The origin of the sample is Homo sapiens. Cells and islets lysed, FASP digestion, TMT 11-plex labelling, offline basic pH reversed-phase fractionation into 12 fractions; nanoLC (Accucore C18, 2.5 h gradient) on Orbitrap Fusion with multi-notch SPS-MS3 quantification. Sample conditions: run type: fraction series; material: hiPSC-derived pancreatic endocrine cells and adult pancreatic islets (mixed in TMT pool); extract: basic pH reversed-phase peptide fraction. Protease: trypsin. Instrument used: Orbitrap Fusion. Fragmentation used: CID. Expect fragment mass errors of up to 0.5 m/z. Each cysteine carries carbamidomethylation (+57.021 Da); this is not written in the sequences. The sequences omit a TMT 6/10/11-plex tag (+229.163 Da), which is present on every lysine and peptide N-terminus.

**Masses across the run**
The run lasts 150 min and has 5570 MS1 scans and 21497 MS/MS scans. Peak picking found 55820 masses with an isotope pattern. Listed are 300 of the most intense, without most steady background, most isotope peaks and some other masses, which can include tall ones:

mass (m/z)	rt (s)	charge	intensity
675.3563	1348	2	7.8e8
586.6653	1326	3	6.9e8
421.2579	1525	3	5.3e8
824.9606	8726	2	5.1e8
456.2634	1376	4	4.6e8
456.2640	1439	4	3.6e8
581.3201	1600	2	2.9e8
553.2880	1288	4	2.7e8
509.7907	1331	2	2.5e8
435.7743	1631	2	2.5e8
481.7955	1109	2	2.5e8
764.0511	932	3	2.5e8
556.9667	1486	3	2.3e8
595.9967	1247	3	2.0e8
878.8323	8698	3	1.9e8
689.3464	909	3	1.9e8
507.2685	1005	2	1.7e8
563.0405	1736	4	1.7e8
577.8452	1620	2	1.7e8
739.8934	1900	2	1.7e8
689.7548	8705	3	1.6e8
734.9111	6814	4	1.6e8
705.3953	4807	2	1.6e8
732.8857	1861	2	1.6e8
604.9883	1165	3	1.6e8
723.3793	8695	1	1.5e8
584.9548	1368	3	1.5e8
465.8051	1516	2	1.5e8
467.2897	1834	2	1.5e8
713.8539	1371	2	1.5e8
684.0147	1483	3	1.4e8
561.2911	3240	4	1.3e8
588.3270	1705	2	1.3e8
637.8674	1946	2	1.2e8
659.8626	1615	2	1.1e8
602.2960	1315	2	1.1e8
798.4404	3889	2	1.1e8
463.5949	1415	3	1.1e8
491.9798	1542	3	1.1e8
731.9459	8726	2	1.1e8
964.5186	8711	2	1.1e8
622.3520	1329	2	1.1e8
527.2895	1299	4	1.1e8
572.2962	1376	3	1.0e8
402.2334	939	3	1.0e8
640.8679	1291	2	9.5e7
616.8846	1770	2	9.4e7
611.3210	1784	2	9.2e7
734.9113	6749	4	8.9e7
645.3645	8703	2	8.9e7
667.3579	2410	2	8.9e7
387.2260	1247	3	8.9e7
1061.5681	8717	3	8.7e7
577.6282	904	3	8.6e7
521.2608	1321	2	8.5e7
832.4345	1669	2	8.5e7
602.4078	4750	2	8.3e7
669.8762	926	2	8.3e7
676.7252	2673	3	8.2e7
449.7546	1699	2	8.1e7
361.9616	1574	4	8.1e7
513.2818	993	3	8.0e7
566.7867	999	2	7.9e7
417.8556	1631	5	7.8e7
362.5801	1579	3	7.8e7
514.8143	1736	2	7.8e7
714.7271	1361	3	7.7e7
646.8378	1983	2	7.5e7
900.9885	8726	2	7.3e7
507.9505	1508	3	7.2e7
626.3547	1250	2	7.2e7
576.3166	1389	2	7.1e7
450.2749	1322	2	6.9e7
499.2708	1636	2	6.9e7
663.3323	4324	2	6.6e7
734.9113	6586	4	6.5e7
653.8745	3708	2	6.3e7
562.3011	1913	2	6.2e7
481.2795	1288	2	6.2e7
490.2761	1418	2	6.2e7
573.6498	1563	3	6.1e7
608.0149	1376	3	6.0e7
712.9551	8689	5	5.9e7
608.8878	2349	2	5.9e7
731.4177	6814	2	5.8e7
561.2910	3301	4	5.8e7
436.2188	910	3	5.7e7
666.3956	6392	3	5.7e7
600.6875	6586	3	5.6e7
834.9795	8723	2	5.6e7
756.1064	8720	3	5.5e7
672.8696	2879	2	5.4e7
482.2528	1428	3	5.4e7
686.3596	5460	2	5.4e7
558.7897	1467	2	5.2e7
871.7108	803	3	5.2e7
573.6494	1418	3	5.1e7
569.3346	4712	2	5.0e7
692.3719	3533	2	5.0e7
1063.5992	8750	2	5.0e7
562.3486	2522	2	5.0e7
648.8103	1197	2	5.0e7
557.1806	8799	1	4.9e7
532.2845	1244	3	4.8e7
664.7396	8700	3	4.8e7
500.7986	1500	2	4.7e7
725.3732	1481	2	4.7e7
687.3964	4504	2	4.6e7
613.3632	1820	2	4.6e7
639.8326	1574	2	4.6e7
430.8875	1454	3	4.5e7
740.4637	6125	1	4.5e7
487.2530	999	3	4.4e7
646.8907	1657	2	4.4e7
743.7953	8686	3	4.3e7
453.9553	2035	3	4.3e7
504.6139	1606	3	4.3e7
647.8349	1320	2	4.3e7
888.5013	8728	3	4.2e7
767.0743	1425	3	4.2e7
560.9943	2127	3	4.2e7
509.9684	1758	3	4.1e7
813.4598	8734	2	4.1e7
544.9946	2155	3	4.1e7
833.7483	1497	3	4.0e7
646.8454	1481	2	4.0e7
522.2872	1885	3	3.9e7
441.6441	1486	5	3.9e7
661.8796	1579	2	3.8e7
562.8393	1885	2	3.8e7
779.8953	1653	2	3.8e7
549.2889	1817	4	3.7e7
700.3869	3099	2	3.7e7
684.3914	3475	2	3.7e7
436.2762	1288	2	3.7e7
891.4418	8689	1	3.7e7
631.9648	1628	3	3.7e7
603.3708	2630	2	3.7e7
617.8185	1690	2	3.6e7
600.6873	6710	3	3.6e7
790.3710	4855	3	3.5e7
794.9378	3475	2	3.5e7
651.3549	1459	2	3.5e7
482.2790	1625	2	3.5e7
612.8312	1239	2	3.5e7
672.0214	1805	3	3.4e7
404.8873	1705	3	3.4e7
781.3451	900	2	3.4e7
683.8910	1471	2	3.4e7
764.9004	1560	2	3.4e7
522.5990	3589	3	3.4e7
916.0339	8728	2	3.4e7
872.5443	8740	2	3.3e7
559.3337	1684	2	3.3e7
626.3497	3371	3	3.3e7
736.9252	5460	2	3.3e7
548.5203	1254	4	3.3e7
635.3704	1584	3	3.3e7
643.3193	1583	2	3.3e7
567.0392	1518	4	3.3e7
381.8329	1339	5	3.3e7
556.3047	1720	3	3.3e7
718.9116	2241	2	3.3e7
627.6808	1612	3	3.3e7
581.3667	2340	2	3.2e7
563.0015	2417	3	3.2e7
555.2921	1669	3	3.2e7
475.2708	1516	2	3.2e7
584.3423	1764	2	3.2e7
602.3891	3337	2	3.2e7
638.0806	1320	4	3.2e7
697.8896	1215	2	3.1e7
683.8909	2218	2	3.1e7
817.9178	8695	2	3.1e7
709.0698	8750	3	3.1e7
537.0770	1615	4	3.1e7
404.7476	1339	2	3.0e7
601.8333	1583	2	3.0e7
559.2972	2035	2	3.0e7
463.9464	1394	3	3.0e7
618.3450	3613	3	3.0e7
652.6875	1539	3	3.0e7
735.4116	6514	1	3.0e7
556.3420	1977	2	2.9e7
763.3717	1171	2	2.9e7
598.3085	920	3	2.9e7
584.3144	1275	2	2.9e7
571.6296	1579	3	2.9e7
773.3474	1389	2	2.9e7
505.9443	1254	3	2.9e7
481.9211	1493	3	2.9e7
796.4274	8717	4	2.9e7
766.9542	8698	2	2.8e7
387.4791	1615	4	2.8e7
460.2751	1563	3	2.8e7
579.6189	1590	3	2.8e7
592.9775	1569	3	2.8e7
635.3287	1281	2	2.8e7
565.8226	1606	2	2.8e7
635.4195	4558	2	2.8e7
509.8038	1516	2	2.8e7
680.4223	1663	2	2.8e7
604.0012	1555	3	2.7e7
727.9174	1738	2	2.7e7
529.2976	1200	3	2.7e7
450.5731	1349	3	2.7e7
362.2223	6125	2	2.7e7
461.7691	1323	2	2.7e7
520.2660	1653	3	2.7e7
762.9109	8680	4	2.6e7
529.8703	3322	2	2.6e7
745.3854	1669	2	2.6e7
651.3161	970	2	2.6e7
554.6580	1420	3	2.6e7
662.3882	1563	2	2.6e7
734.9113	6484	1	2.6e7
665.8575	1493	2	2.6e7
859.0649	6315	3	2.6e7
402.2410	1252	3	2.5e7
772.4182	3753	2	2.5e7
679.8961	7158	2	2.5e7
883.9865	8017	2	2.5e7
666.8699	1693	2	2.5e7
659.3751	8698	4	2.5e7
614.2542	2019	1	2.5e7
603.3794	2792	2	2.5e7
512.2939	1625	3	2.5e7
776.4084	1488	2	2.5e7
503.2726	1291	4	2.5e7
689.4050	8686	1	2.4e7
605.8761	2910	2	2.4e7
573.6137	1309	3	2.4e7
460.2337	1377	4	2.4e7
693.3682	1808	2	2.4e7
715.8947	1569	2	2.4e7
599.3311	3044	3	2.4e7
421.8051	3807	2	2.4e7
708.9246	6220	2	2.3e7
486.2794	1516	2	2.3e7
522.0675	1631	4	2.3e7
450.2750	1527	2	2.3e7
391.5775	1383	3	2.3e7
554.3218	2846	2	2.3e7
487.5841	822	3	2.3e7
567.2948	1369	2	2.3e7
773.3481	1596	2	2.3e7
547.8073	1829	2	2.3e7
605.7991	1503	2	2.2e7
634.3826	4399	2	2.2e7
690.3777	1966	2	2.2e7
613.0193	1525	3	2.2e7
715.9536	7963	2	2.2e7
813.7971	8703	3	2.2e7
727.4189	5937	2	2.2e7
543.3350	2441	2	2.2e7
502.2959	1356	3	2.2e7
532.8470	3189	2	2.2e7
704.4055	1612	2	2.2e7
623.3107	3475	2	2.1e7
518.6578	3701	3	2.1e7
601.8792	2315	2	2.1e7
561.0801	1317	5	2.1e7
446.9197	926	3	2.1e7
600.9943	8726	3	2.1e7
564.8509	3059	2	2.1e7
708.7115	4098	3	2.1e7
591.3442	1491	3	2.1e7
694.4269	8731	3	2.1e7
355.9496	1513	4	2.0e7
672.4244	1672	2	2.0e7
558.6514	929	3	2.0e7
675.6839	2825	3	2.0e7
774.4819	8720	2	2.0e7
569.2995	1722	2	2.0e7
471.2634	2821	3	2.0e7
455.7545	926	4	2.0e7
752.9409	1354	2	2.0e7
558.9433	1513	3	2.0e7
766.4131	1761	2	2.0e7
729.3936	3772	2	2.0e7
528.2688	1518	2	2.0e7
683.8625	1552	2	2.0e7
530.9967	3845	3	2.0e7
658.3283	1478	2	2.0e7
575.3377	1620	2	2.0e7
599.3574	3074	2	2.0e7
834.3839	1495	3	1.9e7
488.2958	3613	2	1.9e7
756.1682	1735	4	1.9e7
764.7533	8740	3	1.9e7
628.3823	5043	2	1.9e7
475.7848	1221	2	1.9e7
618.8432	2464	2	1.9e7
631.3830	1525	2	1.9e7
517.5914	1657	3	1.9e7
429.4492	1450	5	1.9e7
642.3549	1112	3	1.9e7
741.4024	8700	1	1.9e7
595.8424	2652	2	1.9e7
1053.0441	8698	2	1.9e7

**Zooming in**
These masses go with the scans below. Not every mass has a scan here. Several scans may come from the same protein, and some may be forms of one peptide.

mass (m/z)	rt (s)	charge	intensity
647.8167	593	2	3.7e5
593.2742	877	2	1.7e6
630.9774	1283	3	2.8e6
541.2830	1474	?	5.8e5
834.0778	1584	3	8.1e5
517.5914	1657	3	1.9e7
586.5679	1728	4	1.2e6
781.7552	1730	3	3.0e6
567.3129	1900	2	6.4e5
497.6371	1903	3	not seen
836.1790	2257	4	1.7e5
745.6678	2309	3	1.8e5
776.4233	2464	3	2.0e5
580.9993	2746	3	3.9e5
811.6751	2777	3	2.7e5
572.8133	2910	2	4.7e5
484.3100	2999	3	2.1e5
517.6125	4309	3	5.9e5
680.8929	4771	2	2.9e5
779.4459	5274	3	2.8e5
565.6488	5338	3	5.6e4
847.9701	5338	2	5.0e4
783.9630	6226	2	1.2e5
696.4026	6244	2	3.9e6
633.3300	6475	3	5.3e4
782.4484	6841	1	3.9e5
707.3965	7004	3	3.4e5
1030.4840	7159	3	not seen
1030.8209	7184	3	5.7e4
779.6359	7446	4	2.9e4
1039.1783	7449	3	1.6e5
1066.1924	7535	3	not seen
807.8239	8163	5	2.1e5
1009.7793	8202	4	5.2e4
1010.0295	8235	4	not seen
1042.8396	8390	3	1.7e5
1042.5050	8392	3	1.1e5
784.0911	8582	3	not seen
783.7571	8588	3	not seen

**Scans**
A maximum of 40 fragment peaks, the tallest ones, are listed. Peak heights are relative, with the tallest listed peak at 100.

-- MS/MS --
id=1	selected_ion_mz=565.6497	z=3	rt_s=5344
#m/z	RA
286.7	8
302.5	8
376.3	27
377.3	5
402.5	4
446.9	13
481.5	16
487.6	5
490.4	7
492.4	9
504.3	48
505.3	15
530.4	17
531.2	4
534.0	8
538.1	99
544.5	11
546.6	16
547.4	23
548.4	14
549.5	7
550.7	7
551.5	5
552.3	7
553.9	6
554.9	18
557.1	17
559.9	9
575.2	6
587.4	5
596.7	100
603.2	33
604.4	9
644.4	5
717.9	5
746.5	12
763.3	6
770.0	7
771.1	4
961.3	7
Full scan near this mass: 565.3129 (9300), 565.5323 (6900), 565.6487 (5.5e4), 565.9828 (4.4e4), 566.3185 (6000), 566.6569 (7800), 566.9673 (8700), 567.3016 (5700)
Peak assignments: 376.3: y1 +K | 504.3: y2 +Q | 603.2: y9++ | 446.9: b6++ | 490.4: b7++ +S | 546.6: b8++ +L | 596.7: b9++ +V | 481.5: b7-H2O++ | 538.1: b8-H2O++ | 587.4: b9-H2O++ | 559.9: precursor-H2O+++ | 377.3: y1 isotope | 505.3: y2 isotope
Possible identities: {"NM(ox)GSWASLVQK": "99%"}
Protein: Bromodomain-containing protein 4 (BRD4, O60885)

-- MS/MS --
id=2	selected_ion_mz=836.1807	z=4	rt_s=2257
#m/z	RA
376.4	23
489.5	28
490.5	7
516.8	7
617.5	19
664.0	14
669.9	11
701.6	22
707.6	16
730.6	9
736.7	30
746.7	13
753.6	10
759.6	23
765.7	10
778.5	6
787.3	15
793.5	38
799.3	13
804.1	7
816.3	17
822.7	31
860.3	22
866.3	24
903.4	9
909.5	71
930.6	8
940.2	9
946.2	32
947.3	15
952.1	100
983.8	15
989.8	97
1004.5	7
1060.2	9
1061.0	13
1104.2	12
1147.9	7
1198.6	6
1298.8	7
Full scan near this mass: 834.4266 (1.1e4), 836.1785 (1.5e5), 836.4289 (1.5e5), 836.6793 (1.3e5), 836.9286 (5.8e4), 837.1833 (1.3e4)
Peak assignments: 376.4: y1 +K | 489.5: y2 +L | 617.5: y3 +Q | 516.8: b5++ | 669.9: b14+++ | 1061.0: b15++ +I | 707.6: b15+++ | 1104.2: b16++ +S | 736.7: b16+++ | 1147.9: b17++ +S | 765.7: b17+++ | 799.3: b18+++ +T | 1298.8: b20++ +SN | 866.3: b20+++ | 909.5: b21+++ +E | 989.8: b23+++ +QL | 930.6: y6-NH3 | 746.7: y4 or y12-H2O++ | 490.5: y2 isotope
Possible identities: {"SKNEDRGEEEAESSISSTSNEQLK": "90%"}
Protein: Zinc finger MYND domain-containing protein 11 (ZMYND11, Q15326)

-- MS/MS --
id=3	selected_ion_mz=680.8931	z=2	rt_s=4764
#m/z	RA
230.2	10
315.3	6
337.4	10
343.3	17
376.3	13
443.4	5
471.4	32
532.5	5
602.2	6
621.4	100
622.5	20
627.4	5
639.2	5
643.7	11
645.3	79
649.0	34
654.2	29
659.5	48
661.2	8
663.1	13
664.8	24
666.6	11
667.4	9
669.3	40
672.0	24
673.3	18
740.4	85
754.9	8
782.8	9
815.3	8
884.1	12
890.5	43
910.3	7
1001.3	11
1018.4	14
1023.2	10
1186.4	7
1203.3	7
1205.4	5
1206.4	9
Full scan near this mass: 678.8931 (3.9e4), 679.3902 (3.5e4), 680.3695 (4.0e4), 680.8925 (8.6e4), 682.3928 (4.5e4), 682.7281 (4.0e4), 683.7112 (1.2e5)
Peak assignments: 621.4: y5 | 890.5: y8 +PGD | 1018.4: y9 +Q | 343.3: b1 +L | 471.4: b2 +Q | 740.4: b5 +PGD | 315.3: a1 | 443.4: a2 | 672.0: precursor-H2O++ | 622.5: y5 isotope
Possible identities: {"LQPGDIGIYR": "99%"}
Protein: Netrin receptor DCC (DCC, P43146)

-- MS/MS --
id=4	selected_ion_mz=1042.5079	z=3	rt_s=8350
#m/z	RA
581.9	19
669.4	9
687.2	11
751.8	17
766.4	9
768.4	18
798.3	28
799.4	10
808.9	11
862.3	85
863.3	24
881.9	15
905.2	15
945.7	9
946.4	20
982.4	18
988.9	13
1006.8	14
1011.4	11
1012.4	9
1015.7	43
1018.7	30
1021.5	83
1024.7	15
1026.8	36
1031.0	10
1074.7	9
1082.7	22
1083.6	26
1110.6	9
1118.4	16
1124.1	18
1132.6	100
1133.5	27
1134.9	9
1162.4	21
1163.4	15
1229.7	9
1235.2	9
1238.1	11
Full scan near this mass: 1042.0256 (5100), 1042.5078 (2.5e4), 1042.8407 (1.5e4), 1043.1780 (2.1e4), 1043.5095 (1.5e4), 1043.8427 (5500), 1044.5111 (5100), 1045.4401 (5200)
Peak assignments: 862.3: y8 | 1235.2: y11 +CNV | 982.4: y17++ | 669.4: b3 +YYL | 768.4: b4 +V | 905.2: b5 +H | 1162.4: b7 +QE | 581.9: b7++ | 881.9: b12++ | 1082.7: b15++ +QCN | 1132.6: b16++ +V | 863.3: y8 isotope | 1163.4: b7 isotope
Possible identities: {"YYLVHQEPLENFQCNVPLGM(ox)ESGR": "99%"}
Protein: Neuropilin-2 (NRP2, O60462)

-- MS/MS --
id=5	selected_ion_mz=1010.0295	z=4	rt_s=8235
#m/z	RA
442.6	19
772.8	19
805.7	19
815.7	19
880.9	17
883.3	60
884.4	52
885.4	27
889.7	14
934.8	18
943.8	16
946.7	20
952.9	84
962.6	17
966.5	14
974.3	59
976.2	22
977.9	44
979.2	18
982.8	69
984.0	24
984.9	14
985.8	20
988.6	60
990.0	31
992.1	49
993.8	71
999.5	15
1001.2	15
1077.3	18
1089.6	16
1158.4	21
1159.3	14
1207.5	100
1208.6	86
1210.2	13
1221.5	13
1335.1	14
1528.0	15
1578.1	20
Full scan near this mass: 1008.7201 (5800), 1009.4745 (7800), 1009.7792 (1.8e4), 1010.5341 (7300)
Peak assignments: 883.3: y6 | 442.6: y6++ | 982.8: y7 +V | 992.1: y17++ | 934.8: b14++ | 1207.5: b19++ | 889.7: b22+++ +PGV
Possible identities: {"RPHDYQPLP(ox)GMSENPSVYVPGVVSTVVPDSAHK with an M+3 precursor": "15%", "M(ox)GPLTFTDVAIKFSLEEWQFLDTAQQNLYR with an M+1 precursor": "15%", "RPHDYQPLPGM(ox)SENPSVYVPGVVSTVVPDSAHK with an M+3 precursor": "5%", "anything else": "65%"}
Protein: Splicing factor U2AF 65 kDa subunit (U2AF2, P26368), if the peptide is right

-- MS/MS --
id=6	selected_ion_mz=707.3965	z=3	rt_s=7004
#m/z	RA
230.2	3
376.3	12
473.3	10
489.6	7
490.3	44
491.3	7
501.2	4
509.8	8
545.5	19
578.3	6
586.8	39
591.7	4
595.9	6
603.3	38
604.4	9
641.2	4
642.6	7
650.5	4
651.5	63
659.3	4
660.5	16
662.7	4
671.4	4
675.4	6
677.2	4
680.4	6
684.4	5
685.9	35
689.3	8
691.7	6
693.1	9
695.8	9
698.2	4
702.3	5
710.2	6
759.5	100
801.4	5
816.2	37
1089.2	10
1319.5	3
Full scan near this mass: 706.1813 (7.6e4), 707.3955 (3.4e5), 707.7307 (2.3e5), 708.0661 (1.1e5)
Peak assignments: 376.3: y1 +K | 490.3: y2 +N | 603.3: y3 +L | 702.3: y4 +V | 801.4: y5 +V | 675.4: b4 | 509.8: b7++ +NND | 545.5: b8++ +A | 595.9: b9++ +T | 660.5: b10++ +E | 710.2: b11++ +V | 816.2: b13++ +VL | 473.3: y2-NH3 | 586.8: b9-H2O++ | 651.5: b10-H2O++ | 491.3: y2 isotope
Possible identities: {"VFQANNDATEVVLNK": "99%"}
Protein: Neuropilin-2 (NRP2, O60462)

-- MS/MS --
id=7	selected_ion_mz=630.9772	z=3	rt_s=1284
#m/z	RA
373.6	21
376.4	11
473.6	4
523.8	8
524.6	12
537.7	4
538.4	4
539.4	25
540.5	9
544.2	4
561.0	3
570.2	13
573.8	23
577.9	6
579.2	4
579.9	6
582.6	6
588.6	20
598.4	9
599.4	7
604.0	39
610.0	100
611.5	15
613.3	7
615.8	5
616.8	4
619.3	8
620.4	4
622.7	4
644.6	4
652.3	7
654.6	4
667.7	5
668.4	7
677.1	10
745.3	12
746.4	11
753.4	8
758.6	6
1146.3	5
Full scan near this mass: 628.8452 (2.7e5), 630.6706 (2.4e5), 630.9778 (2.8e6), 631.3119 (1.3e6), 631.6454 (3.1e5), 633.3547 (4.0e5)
Peak assignments: 376.4: y1 +K | 539.4: y2 +Y | 652.3: y3 +L | 753.4: y4 +T | 615.8: y8++ | 570.2: b7++ | 677.1: b9++ +TL | 758.6: b10++ +Y | 540.5: y2 isotope
Possible identities: {"M(diox)MHSNM(ox)ETLYK": "40%", "MM(diox)HSNM(ox)ETLYK": "35%", "M(diox)M(ox)HSNMETLYK": "15%"}
Too few site-determining ions to place the modification firmly.
Protein: Protein diaphanous homolog 1 (DIAPH1, O60610)

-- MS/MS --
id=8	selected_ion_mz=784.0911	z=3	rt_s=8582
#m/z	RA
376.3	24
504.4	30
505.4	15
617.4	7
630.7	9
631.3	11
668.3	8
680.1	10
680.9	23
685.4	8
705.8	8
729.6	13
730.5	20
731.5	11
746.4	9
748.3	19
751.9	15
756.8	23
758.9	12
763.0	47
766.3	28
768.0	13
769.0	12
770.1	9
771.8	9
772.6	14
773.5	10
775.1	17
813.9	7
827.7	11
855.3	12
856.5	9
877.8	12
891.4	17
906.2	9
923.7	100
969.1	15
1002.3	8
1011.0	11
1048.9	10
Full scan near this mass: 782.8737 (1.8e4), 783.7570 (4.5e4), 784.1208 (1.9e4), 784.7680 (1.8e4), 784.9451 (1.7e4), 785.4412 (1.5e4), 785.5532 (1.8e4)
Peak assignments: 376.3: y1 +K | 504.4: y2 +Q | 617.4: y3 +I | 731.5: y4 +N | 685.4: b5 | 923.7: b15++
Possible identities: {"GIADVGLM(ox)EEVVCNIQK with an M+1 precursor": "99%"}
Protein: Glucocorticoid modulatory element-binding protein 1 (GMEB1, Q9Y692)

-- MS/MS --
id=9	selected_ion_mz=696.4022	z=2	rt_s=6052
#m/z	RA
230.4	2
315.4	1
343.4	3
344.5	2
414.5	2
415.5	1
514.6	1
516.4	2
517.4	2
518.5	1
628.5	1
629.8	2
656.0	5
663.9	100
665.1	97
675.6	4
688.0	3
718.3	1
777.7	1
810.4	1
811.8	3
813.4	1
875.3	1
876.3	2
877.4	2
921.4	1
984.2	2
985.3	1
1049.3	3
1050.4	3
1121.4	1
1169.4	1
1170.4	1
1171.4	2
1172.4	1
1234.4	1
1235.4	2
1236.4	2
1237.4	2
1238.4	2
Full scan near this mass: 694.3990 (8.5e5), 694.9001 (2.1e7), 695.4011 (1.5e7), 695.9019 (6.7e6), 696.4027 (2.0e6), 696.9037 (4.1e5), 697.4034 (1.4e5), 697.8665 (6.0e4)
Peak assignments: no ion series assigned
Possible identities: no confident match

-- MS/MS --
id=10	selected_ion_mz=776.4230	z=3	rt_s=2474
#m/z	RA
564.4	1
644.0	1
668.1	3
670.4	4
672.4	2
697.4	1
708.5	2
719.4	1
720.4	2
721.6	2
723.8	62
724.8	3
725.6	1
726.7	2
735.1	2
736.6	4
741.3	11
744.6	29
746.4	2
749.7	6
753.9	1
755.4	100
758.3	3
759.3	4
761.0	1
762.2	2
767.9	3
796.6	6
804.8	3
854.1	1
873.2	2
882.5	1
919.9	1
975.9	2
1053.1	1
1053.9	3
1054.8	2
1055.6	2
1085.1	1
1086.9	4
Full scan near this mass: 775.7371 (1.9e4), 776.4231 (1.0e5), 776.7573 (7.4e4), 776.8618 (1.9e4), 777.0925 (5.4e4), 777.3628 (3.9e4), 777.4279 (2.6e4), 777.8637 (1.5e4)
Peak assignments: 720.4: y5 | 668.1: y8++ +KQE | 796.6: y10++ +QE | 723.8: y9-H2O++ or y9-NH3++
Possible identities: {"M(ox)IMDQEKQEGVSTK": "90%", "MIM(ox)DQEKQEGVSTK": "5%"}
Too few site-determining ions to place the modification firmly.
Protein: General transcription factor 3C polypeptide 1 (GTF3C1, Q12789)

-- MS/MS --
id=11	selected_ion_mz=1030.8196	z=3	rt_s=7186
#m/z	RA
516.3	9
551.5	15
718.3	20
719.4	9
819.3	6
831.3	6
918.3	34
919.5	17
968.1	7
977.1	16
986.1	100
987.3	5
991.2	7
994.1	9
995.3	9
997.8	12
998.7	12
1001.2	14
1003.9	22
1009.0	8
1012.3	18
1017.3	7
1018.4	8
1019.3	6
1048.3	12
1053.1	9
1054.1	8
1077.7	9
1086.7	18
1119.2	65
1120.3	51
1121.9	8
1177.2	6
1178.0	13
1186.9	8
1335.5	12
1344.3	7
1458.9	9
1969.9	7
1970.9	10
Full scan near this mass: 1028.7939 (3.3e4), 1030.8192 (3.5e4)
Peak assignments: 516.3: y4 | 718.3: y6 +DS | 831.3: y7 +L | 918.3: y8 +S | 1017.3: y9 +V | 1970.9: y18 | 986.1: y18++ | 819.3: b7 | 1048.3: b9 +QT | 1119.2: b10 +A | 1086.7: b20++ | 1186.9: b22++ +SL | 1344.3: b25++ +DSL | 977.1: y18-H2O++ | 1012.3: y19-H2O++ | 1077.7: b20-H2O++ | 1178.0: b22-H2O++ or b22-NH3++ | 719.4: y6 isotope | 919.5: y8 isotope | 1120.3: b10 isotope
Possible identities: {"SSAGSAEQTAP(ox)GDSTGYMEVSLDSLDLR with an M+1 precursor": "65%", "SSAGSAEQTAPGDSTGYM(ox)EVSLDSLDLR with an M+1 precursor": "25%"}
Too few site-determining ions to place the modification firmly.
Protein: Histone-lysine N-methyltransferase EHMT1 (EHMT1, Q9H9B1)

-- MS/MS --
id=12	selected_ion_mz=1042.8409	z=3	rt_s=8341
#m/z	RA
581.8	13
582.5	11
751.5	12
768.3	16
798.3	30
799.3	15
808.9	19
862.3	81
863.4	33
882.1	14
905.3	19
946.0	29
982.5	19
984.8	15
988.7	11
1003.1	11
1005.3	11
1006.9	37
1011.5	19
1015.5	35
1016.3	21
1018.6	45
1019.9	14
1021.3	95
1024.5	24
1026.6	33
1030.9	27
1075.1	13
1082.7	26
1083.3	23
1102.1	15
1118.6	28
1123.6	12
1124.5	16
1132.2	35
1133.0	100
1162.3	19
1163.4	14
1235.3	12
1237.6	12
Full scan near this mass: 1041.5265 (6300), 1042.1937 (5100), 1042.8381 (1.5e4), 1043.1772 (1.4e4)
Peak assignments: 862.3: y8 | 1235.3: y11 +CNV | 982.5: y17++ | 768.3: b4 | 905.3: b5 +H | 1162.3: b7 +QE | 581.8: b7++ | 751.5: b10++ +PLE | 882.1: b12++ +NF | 946.0: b13++ +Q | 1083.3: b15++ +CN | 1133.0: b16++ +V | 1237.6: b18++ +PL | 1123.6: b16-H2O++ | 863.4: y8 isotope | 1163.4: b7 isotope
Possible identities: {"YYLVHQEPLENFQCNVPLGM(ox)ESGR with an M+1 precursor": "85%", "YYLVHQEPLENFQCNVP(ox)LGMESGR with an M+1 precursor": "5%"}
Too few site-determining ions to place the modification firmly.
Protein: Neuropilin-2 (NRP2, O60462)

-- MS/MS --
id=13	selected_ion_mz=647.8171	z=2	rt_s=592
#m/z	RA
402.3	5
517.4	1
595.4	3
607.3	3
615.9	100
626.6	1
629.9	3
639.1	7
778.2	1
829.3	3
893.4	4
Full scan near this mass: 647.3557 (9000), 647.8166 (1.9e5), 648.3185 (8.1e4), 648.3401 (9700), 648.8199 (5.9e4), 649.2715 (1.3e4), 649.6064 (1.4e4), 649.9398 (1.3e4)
Peak assignments: 402.3: y3 +LNR | 893.4: b6 | 639.1: precursor-H2O++
Possible identities: {"M(ox)SNAEDLNR": "90%"}
Protein: MAU2 chromatid cohesion factor homolog (MAU2, Q9Y6X3)

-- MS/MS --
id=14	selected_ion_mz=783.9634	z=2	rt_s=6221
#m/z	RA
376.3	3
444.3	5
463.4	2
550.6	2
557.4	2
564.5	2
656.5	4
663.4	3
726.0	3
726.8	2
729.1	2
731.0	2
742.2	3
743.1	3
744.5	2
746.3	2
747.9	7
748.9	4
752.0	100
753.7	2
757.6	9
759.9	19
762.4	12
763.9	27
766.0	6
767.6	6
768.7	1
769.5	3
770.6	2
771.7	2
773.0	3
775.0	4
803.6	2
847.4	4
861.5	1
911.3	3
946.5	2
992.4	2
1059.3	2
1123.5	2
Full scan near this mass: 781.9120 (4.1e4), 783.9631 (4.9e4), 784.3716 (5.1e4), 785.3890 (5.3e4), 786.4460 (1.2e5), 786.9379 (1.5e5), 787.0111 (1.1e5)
Peak assignments: 376.3: y1 +K | 463.4: y2 +S | 564.5: y3 +T | 663.4: y4 +V | 444.3: b2 +VD | 557.4: b3 +L | 656.5: b4 +V | 757.6: b5 +T
Possible identities: {"VDLVTM(ox)VTSK": "90%"}
Protein: Glutamine-dependent NAD(+) synthetase (NADSYN1, Q6IA69)

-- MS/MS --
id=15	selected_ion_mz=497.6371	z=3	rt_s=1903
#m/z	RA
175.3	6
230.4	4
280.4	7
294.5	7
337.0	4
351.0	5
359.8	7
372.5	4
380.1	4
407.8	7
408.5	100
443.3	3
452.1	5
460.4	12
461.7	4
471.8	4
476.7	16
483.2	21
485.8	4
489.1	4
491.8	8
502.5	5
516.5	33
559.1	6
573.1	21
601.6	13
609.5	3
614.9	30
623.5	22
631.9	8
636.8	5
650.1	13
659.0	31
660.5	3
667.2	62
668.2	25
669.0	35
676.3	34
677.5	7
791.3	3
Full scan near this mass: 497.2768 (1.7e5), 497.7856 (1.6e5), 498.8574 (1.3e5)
Peak assignments: 175.3: y1 +R | 460.4: y4 +LTA | 676.3: y6 +SE | 294.5: b1++ +K | 351.0: b2++ +L | 408.5: b3++ +D | 452.1: b4++ +S | 516.5: b5++ +E | 573.1: b6++ +L | 623.5: b7++ +T | 659.0: b8++ +A | 650.1: b8-H2O++ | 677.5: y6 isotope
Possible identities: {"KLDSELTAR": "99%"}
Protein: Protein diaphanous homolog 1 (DIAPH1, O60610)

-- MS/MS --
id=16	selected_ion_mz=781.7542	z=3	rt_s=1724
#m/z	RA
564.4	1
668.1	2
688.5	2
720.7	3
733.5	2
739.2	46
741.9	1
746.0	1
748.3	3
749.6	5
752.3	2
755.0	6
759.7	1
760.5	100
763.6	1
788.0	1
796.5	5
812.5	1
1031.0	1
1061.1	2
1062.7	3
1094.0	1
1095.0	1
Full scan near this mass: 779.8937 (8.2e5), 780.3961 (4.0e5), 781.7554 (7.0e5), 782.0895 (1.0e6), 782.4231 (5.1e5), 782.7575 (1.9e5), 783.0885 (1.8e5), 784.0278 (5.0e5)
Relative to scan 10, this peptide measures about 15.99 Da heavier. Recurring here: scan 10's y5, y8++ and y10++.
Peak assignments: 720.7: y5 | 668.1: y8++ +KQE | 796.5: y10++ +QE | 748.3: b8++ | 739.2: b8-H2O++
Possible identities: {"M(ox)IM(ox)DQEKQEGVSTK": "90%"}
Protein: General transcription factor 3C polypeptide 1 (GTF3C1, Q12789)

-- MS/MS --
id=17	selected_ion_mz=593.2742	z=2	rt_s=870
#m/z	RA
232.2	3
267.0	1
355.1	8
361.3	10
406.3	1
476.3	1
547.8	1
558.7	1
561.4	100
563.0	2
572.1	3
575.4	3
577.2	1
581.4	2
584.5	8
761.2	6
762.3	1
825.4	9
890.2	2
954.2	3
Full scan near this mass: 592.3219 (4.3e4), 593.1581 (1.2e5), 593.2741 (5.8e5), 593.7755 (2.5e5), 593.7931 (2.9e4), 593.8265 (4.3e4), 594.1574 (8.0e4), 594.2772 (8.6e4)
Peak assignments: 232.2: y2 +GR | 361.3: y3 +E | 581.4: b3 +GFM(ox) | 825.4: b5 +ED | 406.3: a2 | 584.5: precursor-H2O++
Possible identities: {"GFM(ox)EDEGR": "99%"}
Protein: General transcription factor 3C polypeptide 1 (GTF3C1, Q12789)

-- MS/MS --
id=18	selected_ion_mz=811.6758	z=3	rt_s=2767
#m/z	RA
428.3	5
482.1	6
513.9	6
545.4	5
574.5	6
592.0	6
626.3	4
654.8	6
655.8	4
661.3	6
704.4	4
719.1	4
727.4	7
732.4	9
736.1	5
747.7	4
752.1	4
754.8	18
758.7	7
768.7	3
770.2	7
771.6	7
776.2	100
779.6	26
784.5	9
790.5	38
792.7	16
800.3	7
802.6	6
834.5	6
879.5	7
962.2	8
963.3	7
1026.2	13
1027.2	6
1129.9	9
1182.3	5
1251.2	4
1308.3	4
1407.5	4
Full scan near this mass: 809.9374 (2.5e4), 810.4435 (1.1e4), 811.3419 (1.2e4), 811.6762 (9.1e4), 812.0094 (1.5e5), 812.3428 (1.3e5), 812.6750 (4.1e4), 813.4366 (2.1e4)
Peak assignments: 661.3: y5 | 732.4: y6 +A | 879.5: y7 +M(ox) | 1026.2: y8 +F | 513.9: y8++ | 592.0: y10++ +GV | 736.1: y13++ +CGA | 800.3: y14++ +E | 834.5: b5 | 626.3: b9++ | 654.8: b10++ +G | 1407.5: b11 +V | 704.4: b11++ | 1129.9: b18++ | 1027.2: y8 isotope
Possible identities: {"ECP(ox)SDECGAGVFM(ox)ASHFDR": "70%", "anything else": "30%"}
Protein: Ubiquitin-ribosomal protein eS31 fusion protein (RPS27A, P62979), if the peptide is right

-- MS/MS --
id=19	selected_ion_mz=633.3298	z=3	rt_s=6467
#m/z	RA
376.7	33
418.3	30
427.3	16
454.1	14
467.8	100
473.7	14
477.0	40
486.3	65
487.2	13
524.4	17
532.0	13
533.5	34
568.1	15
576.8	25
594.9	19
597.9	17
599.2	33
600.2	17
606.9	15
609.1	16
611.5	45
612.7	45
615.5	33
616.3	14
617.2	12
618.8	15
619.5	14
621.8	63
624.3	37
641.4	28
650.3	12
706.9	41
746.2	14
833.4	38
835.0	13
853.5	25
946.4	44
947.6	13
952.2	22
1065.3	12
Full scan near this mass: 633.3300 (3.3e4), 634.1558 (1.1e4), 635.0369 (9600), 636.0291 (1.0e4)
Peak assignments: 486.3: y4 | 599.2: y5 +L | 746.2: y6 +M(ox) | 833.4: y7 +S | 946.4: y8 +L | 473.7: y8++ | 952.2: b6 | 1065.3: b7 +L | 533.5: b7++ | 576.8: b8++ +S | 650.3: b9++ +M(ox) | 706.9: b10++ +L | 524.4: b7-H2O++ | 641.4: b9-H2O++ | 853.5: b5 or b13-H2O++ | 487.2: y4 isotope | 600.2: y5 isotope
Possible identities: {"TCNM(ox)TVLSM(ox)LPTLR": "90%"}
Protein: Peroxisomal biogenesis factor 3 (PEX3, P56589)

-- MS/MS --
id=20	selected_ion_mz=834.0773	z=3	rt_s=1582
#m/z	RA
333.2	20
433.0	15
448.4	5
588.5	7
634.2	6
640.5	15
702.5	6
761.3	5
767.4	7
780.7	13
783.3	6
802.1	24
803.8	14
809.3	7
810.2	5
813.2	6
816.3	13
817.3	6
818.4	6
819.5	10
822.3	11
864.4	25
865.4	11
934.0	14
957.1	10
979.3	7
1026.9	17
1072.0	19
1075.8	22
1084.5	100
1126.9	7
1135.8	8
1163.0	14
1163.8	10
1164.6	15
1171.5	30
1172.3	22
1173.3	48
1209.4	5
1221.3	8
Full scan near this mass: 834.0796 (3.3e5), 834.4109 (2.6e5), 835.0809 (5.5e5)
Peak assignments: 333.2: y3 +TGR | 634.2: y6 +GED | 640.5: y9++ +CQK | 761.3: y11++ +LE | 957.1: y14++ +NNY | 1072.0: y16++ +TE | 816.3: b5 | 979.3: b6 +Y | 1221.3: b8 +LE | 934.0: b11++ +CQK | 1026.9: b13++ +GE | 1084.5: b14++ +D | 817.3: b5 isotope
Possible identities: {"QTENNYLECQKGEDTGR": "99%"}
Protein: SH3 domain-containing protein 19 (SH3D19, Q5HYK7)

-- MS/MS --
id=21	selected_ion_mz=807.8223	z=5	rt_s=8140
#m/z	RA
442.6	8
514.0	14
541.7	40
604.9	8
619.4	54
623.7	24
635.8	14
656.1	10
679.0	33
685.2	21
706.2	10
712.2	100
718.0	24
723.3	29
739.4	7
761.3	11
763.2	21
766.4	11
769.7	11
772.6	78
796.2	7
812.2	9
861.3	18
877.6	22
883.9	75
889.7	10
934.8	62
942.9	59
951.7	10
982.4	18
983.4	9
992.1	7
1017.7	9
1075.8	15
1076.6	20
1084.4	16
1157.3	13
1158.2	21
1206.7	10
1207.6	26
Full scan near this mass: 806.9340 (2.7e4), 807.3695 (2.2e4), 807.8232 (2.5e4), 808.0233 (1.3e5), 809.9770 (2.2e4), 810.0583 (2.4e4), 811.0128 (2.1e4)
Peak assignments: 442.6: y6++ | 982.4: y7 +V | 763.2: y13++ | 861.3: y15++ +VP | 942.9: y16++ +Y | 992.1: y17++ +V | 1084.4: y19++ +PS | 723.3: y19+++ | 619.4: b8++ | 934.8: b14++ | 1076.6: b17++ +PSV | 1158.2: b18++ +Y | 772.6: b18+++ | 1207.6: b19++ +V | 983.4: y7 isotope
Possible identities: {"RPHDYQ(deam)PLPGM(ox)SENPSVYVPGVVSTVVPDSAHK": "30%", "R(cit)PHDYQPLP(ox)GMSENPSVYVPGVVSTVVPDSAHK": "30%", "RPHDYQPLPGM(ox)SEN(deam)PSVYVPGVVSTVVPDSAHK": "15%", "R(cit)PHDYQPLPGM(ox)SENPSVYVPGVVSTVVPDSAHK": "5%", "anything else": "20%"}
Too few site-determining ions to place the modification firmly.
Protein: Splicing factor U2AF 65 kDa subunit (U2AF2, P26368)

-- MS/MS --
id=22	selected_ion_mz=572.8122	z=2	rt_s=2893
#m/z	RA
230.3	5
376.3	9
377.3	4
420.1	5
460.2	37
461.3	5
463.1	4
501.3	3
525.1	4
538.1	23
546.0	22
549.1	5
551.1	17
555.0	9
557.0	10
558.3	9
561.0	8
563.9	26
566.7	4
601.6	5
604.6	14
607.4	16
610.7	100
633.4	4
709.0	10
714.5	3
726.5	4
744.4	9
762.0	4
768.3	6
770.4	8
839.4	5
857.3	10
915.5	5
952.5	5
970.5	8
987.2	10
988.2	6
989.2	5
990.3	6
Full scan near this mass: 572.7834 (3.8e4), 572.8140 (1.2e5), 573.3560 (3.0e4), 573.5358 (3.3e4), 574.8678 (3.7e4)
Peak assignments: 538.1: y4 | 768.3: y6 +TE | 607.4: b3 +FTE | 770.4: b4 +Y | 857.3: b5 +S | 970.5: b6 +L | 460.2: b2-H2O | 839.4: b5-H2O | 952.5: b6-H2O | 563.9: precursor-H2O++ | 461.3: b2-H2O isotope
Possible identities: {"FTEYSLR": "99%"}
Protein: Netrin receptor DCC (DCC, P43146)

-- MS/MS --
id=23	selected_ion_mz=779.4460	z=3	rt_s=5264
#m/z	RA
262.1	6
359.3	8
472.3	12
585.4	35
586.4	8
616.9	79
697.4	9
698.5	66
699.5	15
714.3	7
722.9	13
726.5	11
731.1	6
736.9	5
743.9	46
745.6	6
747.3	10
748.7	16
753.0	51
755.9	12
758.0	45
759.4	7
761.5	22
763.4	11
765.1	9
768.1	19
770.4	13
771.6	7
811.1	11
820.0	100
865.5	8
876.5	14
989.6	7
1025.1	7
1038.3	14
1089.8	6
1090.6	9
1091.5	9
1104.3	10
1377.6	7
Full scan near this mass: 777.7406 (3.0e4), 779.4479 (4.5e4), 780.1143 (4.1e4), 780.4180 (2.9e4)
Peak assignments: 262.1: y2 +SR | 616.9: y9++ | 722.9: y11++ +PD | 820.0: y13++ +PP | 876.5: y14++ +L | 359.3: b1 +E | 472.3: b2 +L | 585.4: b3 +L | 698.5: b4 +L | 1038.3: b15++ | 811.1: y13-H2O++ | 586.4: b3 isotope | 699.5: b4 isotope
Possible identities: {"ELLLPPPDTKPGQTESR": "99%"}
Protein: F-box/LRR-repeat protein 19 (FBXL19, Q6PCT2)

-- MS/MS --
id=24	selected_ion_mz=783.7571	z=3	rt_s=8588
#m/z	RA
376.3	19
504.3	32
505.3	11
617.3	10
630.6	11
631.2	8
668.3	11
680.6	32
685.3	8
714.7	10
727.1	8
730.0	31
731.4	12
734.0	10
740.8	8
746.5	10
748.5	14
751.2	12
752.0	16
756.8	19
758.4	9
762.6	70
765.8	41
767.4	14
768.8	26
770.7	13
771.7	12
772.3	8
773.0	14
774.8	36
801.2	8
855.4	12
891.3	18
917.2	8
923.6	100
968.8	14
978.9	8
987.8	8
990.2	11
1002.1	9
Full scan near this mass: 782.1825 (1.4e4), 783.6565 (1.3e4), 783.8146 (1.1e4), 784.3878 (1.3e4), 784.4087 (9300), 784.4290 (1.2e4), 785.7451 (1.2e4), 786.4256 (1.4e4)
Peak assignments: 376.3: y1 +K | 504.3: y2 +Q | 617.3: y3 +I | 731.4: y4 +N | 891.3: y5 +C | 685.3: b5 | 855.4: b7 +GL | 631.2: b10++ +M(ox)EE | 680.6: b11++ +V | 730.0: b12++ +V | 923.6: b15++ +CNI | 987.8: b16++ +Q | 505.3: y2 isotope
Possible identities: {"GIADVGLM(ox)EEVVCNIQK": "90%"}
Protein: Glucocorticoid modulatory element-binding protein 1 (GMEB1, Q9Y692)

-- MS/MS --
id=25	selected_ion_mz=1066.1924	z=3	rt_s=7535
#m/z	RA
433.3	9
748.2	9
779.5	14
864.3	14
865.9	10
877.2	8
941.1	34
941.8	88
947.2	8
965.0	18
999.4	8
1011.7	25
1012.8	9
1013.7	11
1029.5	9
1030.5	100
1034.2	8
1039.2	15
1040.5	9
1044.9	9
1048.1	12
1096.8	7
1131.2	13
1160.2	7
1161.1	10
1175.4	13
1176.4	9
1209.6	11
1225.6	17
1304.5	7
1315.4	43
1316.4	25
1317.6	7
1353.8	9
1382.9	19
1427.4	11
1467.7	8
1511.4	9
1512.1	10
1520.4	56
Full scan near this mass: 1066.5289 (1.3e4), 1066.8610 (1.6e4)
Peak assignments: 433.3: y2 +GK | 748.2: y4 +WE | 877.2: y5 +E | 1175.4: y8 +GLQ | 1304.5: y9 +E | 1467.7: y10 +Y | 941.8: y12++ +GK | 999.4: y13++ +D | 1209.6: y16++ +YEE | 1315.4: b9 | 865.9: b11++ +GK | 947.2: b12++ +Y | 1011.7: b13++ +E | 1096.8: b15++ +GL | 1160.2: b16++ +Q | 1382.9: b19++ +EWE | 1176.4: y8 isotope | 1316.4: b9 isotope
Possible identities: {"DFSAEYEEDGKYEGLQEWEGK": "99%"}
Protein: Apolipoprotein B-100 (APOB, P04114)

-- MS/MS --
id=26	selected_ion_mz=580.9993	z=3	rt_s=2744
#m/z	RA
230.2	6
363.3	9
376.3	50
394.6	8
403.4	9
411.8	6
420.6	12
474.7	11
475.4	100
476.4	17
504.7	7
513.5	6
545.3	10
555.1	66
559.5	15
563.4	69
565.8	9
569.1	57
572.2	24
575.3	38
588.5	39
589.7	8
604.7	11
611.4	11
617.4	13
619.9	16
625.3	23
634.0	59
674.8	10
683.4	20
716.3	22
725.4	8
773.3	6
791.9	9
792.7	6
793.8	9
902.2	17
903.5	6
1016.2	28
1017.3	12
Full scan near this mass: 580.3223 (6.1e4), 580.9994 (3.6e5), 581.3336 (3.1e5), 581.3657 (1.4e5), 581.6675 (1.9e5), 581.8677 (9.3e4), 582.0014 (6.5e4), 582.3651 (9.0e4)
Peak assignments: 376.3: y1 +K | 475.4: y2 +V | 588.5: y3 +L | 725.4: y4 +H | 363.3: y4++ | 420.6: y5++ +N | 513.5: y7++ +GE | 617.4: b3 +NCL | 716.3: b4 +V | 773.3: b5 +G | 634.0: b9++ | 683.4: b10++ +V | 625.3: b9-NH3++ or b9-H2O++ | 674.8: b10-NH3++ or b10-H2O++ | 575.3: precursor-H2O+++ | 476.4: y2 isotope
Possible identities: {"NCLVGENHLVK": "99%"}
Protein: Tyrosine-protein kinase ABL1 (ABL1, P00519)

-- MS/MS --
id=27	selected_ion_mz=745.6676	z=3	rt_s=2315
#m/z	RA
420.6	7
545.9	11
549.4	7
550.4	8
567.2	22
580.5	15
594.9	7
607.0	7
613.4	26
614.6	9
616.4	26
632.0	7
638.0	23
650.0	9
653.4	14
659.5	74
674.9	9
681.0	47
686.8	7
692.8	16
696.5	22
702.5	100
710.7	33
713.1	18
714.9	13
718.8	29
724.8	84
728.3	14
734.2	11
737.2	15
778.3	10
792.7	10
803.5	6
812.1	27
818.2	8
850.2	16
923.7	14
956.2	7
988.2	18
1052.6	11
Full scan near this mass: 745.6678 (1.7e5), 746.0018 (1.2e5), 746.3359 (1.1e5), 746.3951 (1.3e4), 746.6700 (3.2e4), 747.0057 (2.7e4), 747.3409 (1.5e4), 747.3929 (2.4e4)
Peak assignments: 812.1: y14++ | 613.4: b3 +VM(ox)H | 792.7: b12++ | 850.2: b13++ +D | 567.2: b13+++ | 923.7: b14++ +F | 988.2: b15++ +E | 1052.6: b16++ +E | 714.9: b11-H2O++ | 614.6: b3 isotope
Possible identities: {"VM(ox)HPETM(ox)NTSGHDFEEL": "98%"}
Protein: Neuroserpin (SERPINI1, Q99574)

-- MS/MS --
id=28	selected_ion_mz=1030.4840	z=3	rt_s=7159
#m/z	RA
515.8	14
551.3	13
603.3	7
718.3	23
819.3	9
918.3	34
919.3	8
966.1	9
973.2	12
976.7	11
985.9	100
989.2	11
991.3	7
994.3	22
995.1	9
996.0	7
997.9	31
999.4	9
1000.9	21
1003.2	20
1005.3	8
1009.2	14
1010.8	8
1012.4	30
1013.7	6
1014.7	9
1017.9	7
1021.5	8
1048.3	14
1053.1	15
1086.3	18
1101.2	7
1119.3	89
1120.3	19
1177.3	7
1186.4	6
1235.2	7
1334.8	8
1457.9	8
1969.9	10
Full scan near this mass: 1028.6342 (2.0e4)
Peak assignments: 603.3: y5 | 718.3: y6 +D | 918.3: y8 +SL | 985.9: y18++ | 1021.5: y19++ +A | 819.3: b7 | 1048.3: b9 +QT | 1119.3: b10 +A | 1086.3: b20++ | 1186.4: b22++ +SL | 1457.9: b27++ | 999.4: y9-H2O | 976.7: y18-H2O++ | 1012.4: y19-H2O++ | 1101.2: b10-H2O | 1177.3: b22-H2O++ | 1235.2: b23-H2O++ | 515.8: y4 or b9-H2O++ | 1120.3: b10 isotope
Possible identities: {"SSAGSAEQTAPGDSTGYM(ox)EVSLDSLDLR": "90%"}
Protein: Histone-lysine N-methyltransferase EHMT1 (EHMT1, Q9H9B1)

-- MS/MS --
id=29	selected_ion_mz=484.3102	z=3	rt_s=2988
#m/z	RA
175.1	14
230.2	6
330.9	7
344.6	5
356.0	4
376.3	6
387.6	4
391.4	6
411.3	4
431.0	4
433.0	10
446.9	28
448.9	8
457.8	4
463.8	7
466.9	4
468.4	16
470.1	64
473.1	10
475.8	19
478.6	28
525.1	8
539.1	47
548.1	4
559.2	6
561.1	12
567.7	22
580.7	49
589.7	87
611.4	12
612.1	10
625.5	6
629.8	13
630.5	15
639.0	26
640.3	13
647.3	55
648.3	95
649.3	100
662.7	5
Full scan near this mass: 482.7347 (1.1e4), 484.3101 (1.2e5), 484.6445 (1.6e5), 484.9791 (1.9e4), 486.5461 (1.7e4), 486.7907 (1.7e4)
Peak assignments: 175.1: y1 +R | 561.1: y8++ | 446.9: b4++ | 539.1: b6++ +AI | 589.7: b7++ +T | 639.0: b8++ +V | 629.8: b8-H2O++ | 478.6: precursor-H2O+++
Possible identities: {"TKGFAITVR": "98%"}
Protein: 1-acyl-sn-glycerol-3-phosphate acyltransferase delta (AGPAT4, Q9NRZ5)

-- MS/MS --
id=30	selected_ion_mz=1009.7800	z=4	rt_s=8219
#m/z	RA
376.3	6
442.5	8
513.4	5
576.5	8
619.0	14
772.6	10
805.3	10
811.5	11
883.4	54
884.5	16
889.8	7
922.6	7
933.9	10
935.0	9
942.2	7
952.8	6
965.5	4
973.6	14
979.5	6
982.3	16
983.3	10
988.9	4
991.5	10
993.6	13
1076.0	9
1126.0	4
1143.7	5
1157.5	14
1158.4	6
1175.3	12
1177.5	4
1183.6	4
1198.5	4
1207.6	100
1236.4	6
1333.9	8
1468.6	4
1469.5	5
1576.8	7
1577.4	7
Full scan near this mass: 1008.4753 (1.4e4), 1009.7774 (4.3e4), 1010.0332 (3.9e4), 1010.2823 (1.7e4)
Peak assignments: 376.3: y1 +K | 513.4: y2 +H | 883.4: y6 | 442.5: y6++ | 811.5: y14++ | 619.0: b8++ | 1076.0: b17++ | 1157.5: b18++ +Y | 805.3: b19+++ +V | 1333.9: b22++ +PGV | 922.6: b23+++ +V | 1576.8: b27++ | 884.5: y6 isotope
Possible identities: {"RPHDYQPLP(ox)GMSENPSVYVPGVVSTVVPDSAHK with an M+2 precursor": "70%", "RPHDYQPLPGM(ox)SENPSVYVPGVVSTVVPDSAHK with an M+2 precursor": "10%", "anything else": "20%"}
Too few site-determining ions to place the modification firmly.
Protein: Splicing factor U2AF 65 kDa subunit (U2AF2, P26368)

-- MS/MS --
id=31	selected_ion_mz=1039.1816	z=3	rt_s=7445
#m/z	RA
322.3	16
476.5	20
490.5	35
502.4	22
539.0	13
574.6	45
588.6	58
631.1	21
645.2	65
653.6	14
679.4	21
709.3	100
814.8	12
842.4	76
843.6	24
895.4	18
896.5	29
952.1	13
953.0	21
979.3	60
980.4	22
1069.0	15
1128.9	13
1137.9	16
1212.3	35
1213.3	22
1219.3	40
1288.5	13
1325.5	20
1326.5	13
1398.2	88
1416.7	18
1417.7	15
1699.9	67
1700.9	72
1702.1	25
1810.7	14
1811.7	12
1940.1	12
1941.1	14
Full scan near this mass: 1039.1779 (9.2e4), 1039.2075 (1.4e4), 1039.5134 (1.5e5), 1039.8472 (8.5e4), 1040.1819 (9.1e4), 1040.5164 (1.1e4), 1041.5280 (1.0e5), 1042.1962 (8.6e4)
Peak assignments: 322.3: y2 +FR | 679.4: y5 +IED | 895.4: y7 +TD | 1212.3: y10 +STE | 1325.5: y11 +L | 1699.9: y14 +PNY | 1069.0: y18++ | 1137.9: y19++ +H | 502.4: b3 +SAN | 842.4: b6 +PQD | 979.3: b7 +H | 490.5: b7++ | 539.0: b8++ +P | 588.6: b9++ +V | 1288.5: b10 +I | 645.2: b10++ | 1416.7: b11 +Q | 814.8: b13++ +PN | 1219.3: b20++ | 709.3: b11++ or b5-H2O | 1128.9: y19-H2O++ or y19-NH3++ | 843.6: b6 isotope | 980.4: b7 isotope | 1213.3: y10 isotope | 1326.5: y11 isotope | 1417.7: b11 isotope | 1700.9: y14 isotope
Possible identities: {"SANPQDHPVIQPNYLSTETDIEDFR": "99%"}
Protein: Choline dehydrogenase, mitochondrial (CHDH, Q8NE62)

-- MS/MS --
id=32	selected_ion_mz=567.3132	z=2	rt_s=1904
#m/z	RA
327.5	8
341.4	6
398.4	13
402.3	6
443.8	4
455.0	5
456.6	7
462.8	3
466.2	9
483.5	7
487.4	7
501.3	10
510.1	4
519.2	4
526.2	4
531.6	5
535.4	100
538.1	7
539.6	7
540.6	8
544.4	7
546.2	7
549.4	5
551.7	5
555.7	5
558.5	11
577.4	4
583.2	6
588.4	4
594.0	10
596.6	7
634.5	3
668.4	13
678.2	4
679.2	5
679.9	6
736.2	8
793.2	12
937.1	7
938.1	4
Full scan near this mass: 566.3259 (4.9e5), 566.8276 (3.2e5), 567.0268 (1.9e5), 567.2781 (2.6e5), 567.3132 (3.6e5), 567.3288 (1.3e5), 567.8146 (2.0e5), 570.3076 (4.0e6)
Peak assignments: 466.2: y4 | 678.2: y6 +PD | 668.4: b4 | 535.4: b3-H2O | 558.5: precursor-H2O++
Possible identities: {"LIPDGM(ox)SR": "85%", "anything else": "15%"}
Protein: Protein furry homolog-like (FRYL, O94915)

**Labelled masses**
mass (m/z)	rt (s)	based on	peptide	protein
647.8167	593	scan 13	M(ox)SNAEDLNR	MAU2
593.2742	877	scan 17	GFM(ox)EDEGR	GTF3C1
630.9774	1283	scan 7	M(diox)MHSNM(ox)ETLYK (site uncertain)	DIAPH1
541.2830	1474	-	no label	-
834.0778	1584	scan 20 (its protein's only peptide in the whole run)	QTENNYLECQKGEDTGR	SH3D19 (rests on one peptide)
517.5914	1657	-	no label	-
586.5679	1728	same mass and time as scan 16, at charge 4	M(ox)IM(ox)DQEKQEGVSTK	GTF3C1
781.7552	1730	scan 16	M(ox)IM(ox)DQEKQEGVSTK	GTF3C1
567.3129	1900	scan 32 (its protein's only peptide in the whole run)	LIPDGM(ox)SR	FRYL (rests on one peptide)
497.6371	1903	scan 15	KLDSELTAR	DIAPH1
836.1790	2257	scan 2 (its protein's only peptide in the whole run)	SKNEDRGEEEAESSISSTSNEQLK	ZMYND11 (rests on one peptide)
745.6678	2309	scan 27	VM(ox)HPETM(ox)NTSGHDFEEL	SERPINI1
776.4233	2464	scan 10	M(ox)IMDQEKQEGVSTK (site uncertain)	GTF3C1
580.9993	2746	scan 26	NCLVGENHLVK	ABL1
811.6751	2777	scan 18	ECP(ox)SDECGAGVFM(ox)ASHFDR (uncertain)	RPS27A, if the peptide is right
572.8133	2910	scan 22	FTEYSLR	DCC
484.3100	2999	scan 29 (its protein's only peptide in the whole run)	TKGFAITVR	AGPAT4 (rests on one peptide)
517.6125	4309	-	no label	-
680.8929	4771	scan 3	LQPGDIGIYR	DCC
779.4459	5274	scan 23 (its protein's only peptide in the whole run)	ELLLPPPDTKPGQTESR	FBXL19 (rests on one peptide)
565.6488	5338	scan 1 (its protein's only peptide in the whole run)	NM(ox)GSWASLVQK	BRD4 (rests on one peptide)
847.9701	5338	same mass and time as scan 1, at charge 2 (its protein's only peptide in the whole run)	NM(ox)GSWASLVQK	BRD4 (rests on one peptide)
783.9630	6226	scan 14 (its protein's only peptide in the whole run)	VDLVTM(ox)VTSK	NADSYN1 (rests on one peptide)
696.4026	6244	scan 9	no label	-
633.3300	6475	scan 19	TCNM(ox)TVLSM(ox)LPTLR	PEX3
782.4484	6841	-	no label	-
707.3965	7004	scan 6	VFQANNDATEVVLNK	NRP2
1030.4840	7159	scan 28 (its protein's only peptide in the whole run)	SSAGSAEQTAPGDSTGYM(ox)EVSLDSLDLR	EHMT1 (rests on one peptide)
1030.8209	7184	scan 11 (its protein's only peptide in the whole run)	SSAGSAEQTAP(ox)GDSTGYMEVSLDSLDLR with an M+1 precursor (site uncertain)	EHMT1 (rests on one peptide)
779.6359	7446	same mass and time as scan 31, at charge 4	SANPQDHPVIQPNYLSTETDIEDFR	CHDH
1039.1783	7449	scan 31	SANPQDHPVIQPNYLSTETDIEDFR	CHDH
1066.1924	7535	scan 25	DFSAEYEEDGKYEGLQEWEGK	APOB
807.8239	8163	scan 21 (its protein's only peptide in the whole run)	RPHDYQ(deam)PLPGM(ox)SENPSVYVPGVVSTVVPDSAHK (site uncertain)	U2AF2 (rests on one peptide)
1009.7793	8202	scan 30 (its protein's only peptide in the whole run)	RPHDYQPLP(ox)GMSENPSVYVPGVVSTVVPDSAHK with an M+2 precursor (site uncertain)	U2AF2 (rests on one peptide)
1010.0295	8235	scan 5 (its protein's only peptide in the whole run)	RPHDYQPLP(ox)GMSENPSVYVPGVVSTVVPDSAHK with an M+3 precursor (only a guess)	U2AF2, if the peptide is right (rests on one peptide)
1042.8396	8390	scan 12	YYLVHQEPLENFQCNVPLGM(ox)ESGR with an M+1 precursor (site uncertain)	NRP2
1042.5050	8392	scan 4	YYLVHQEPLENFQCNVPLGM(ox)ESGR	NRP2
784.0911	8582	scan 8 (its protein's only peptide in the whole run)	GIADVGLM(ox)EEVVCNIQK with an M+1 precursor	GMEB1 (rests on one peptide)
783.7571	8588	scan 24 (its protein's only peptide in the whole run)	GIADVGLM(ox)EEVVCNIQK	GMEB1 (rests on one peptide)

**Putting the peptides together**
- Scans 3 and 22: 2 peptides of Netrin receptor DCC (DCC, P43146). These scans cover residues 202-211 and 591-597 of its 1447 residues.
- Scans 4, 6 and 12: 2 peptides of Neuropilin-2 (NRP2, O60462). These scans cover residues 264-287 and 383-397 of its 931 residues.
- Scans 7 and 15: 2 peptides of Protein diaphanous homolog 1 (DIAPH1, O60610). These scans cover residues 487-495 and 1106-1116 of its 1272 residues.
- Scans 10, 16 and 17: 2 peptides of General transcription factor 3C polypeptide 1 (GTF3C1, Q12789). These scans cover residues 415-422 and 640-653 of its 2109 residues.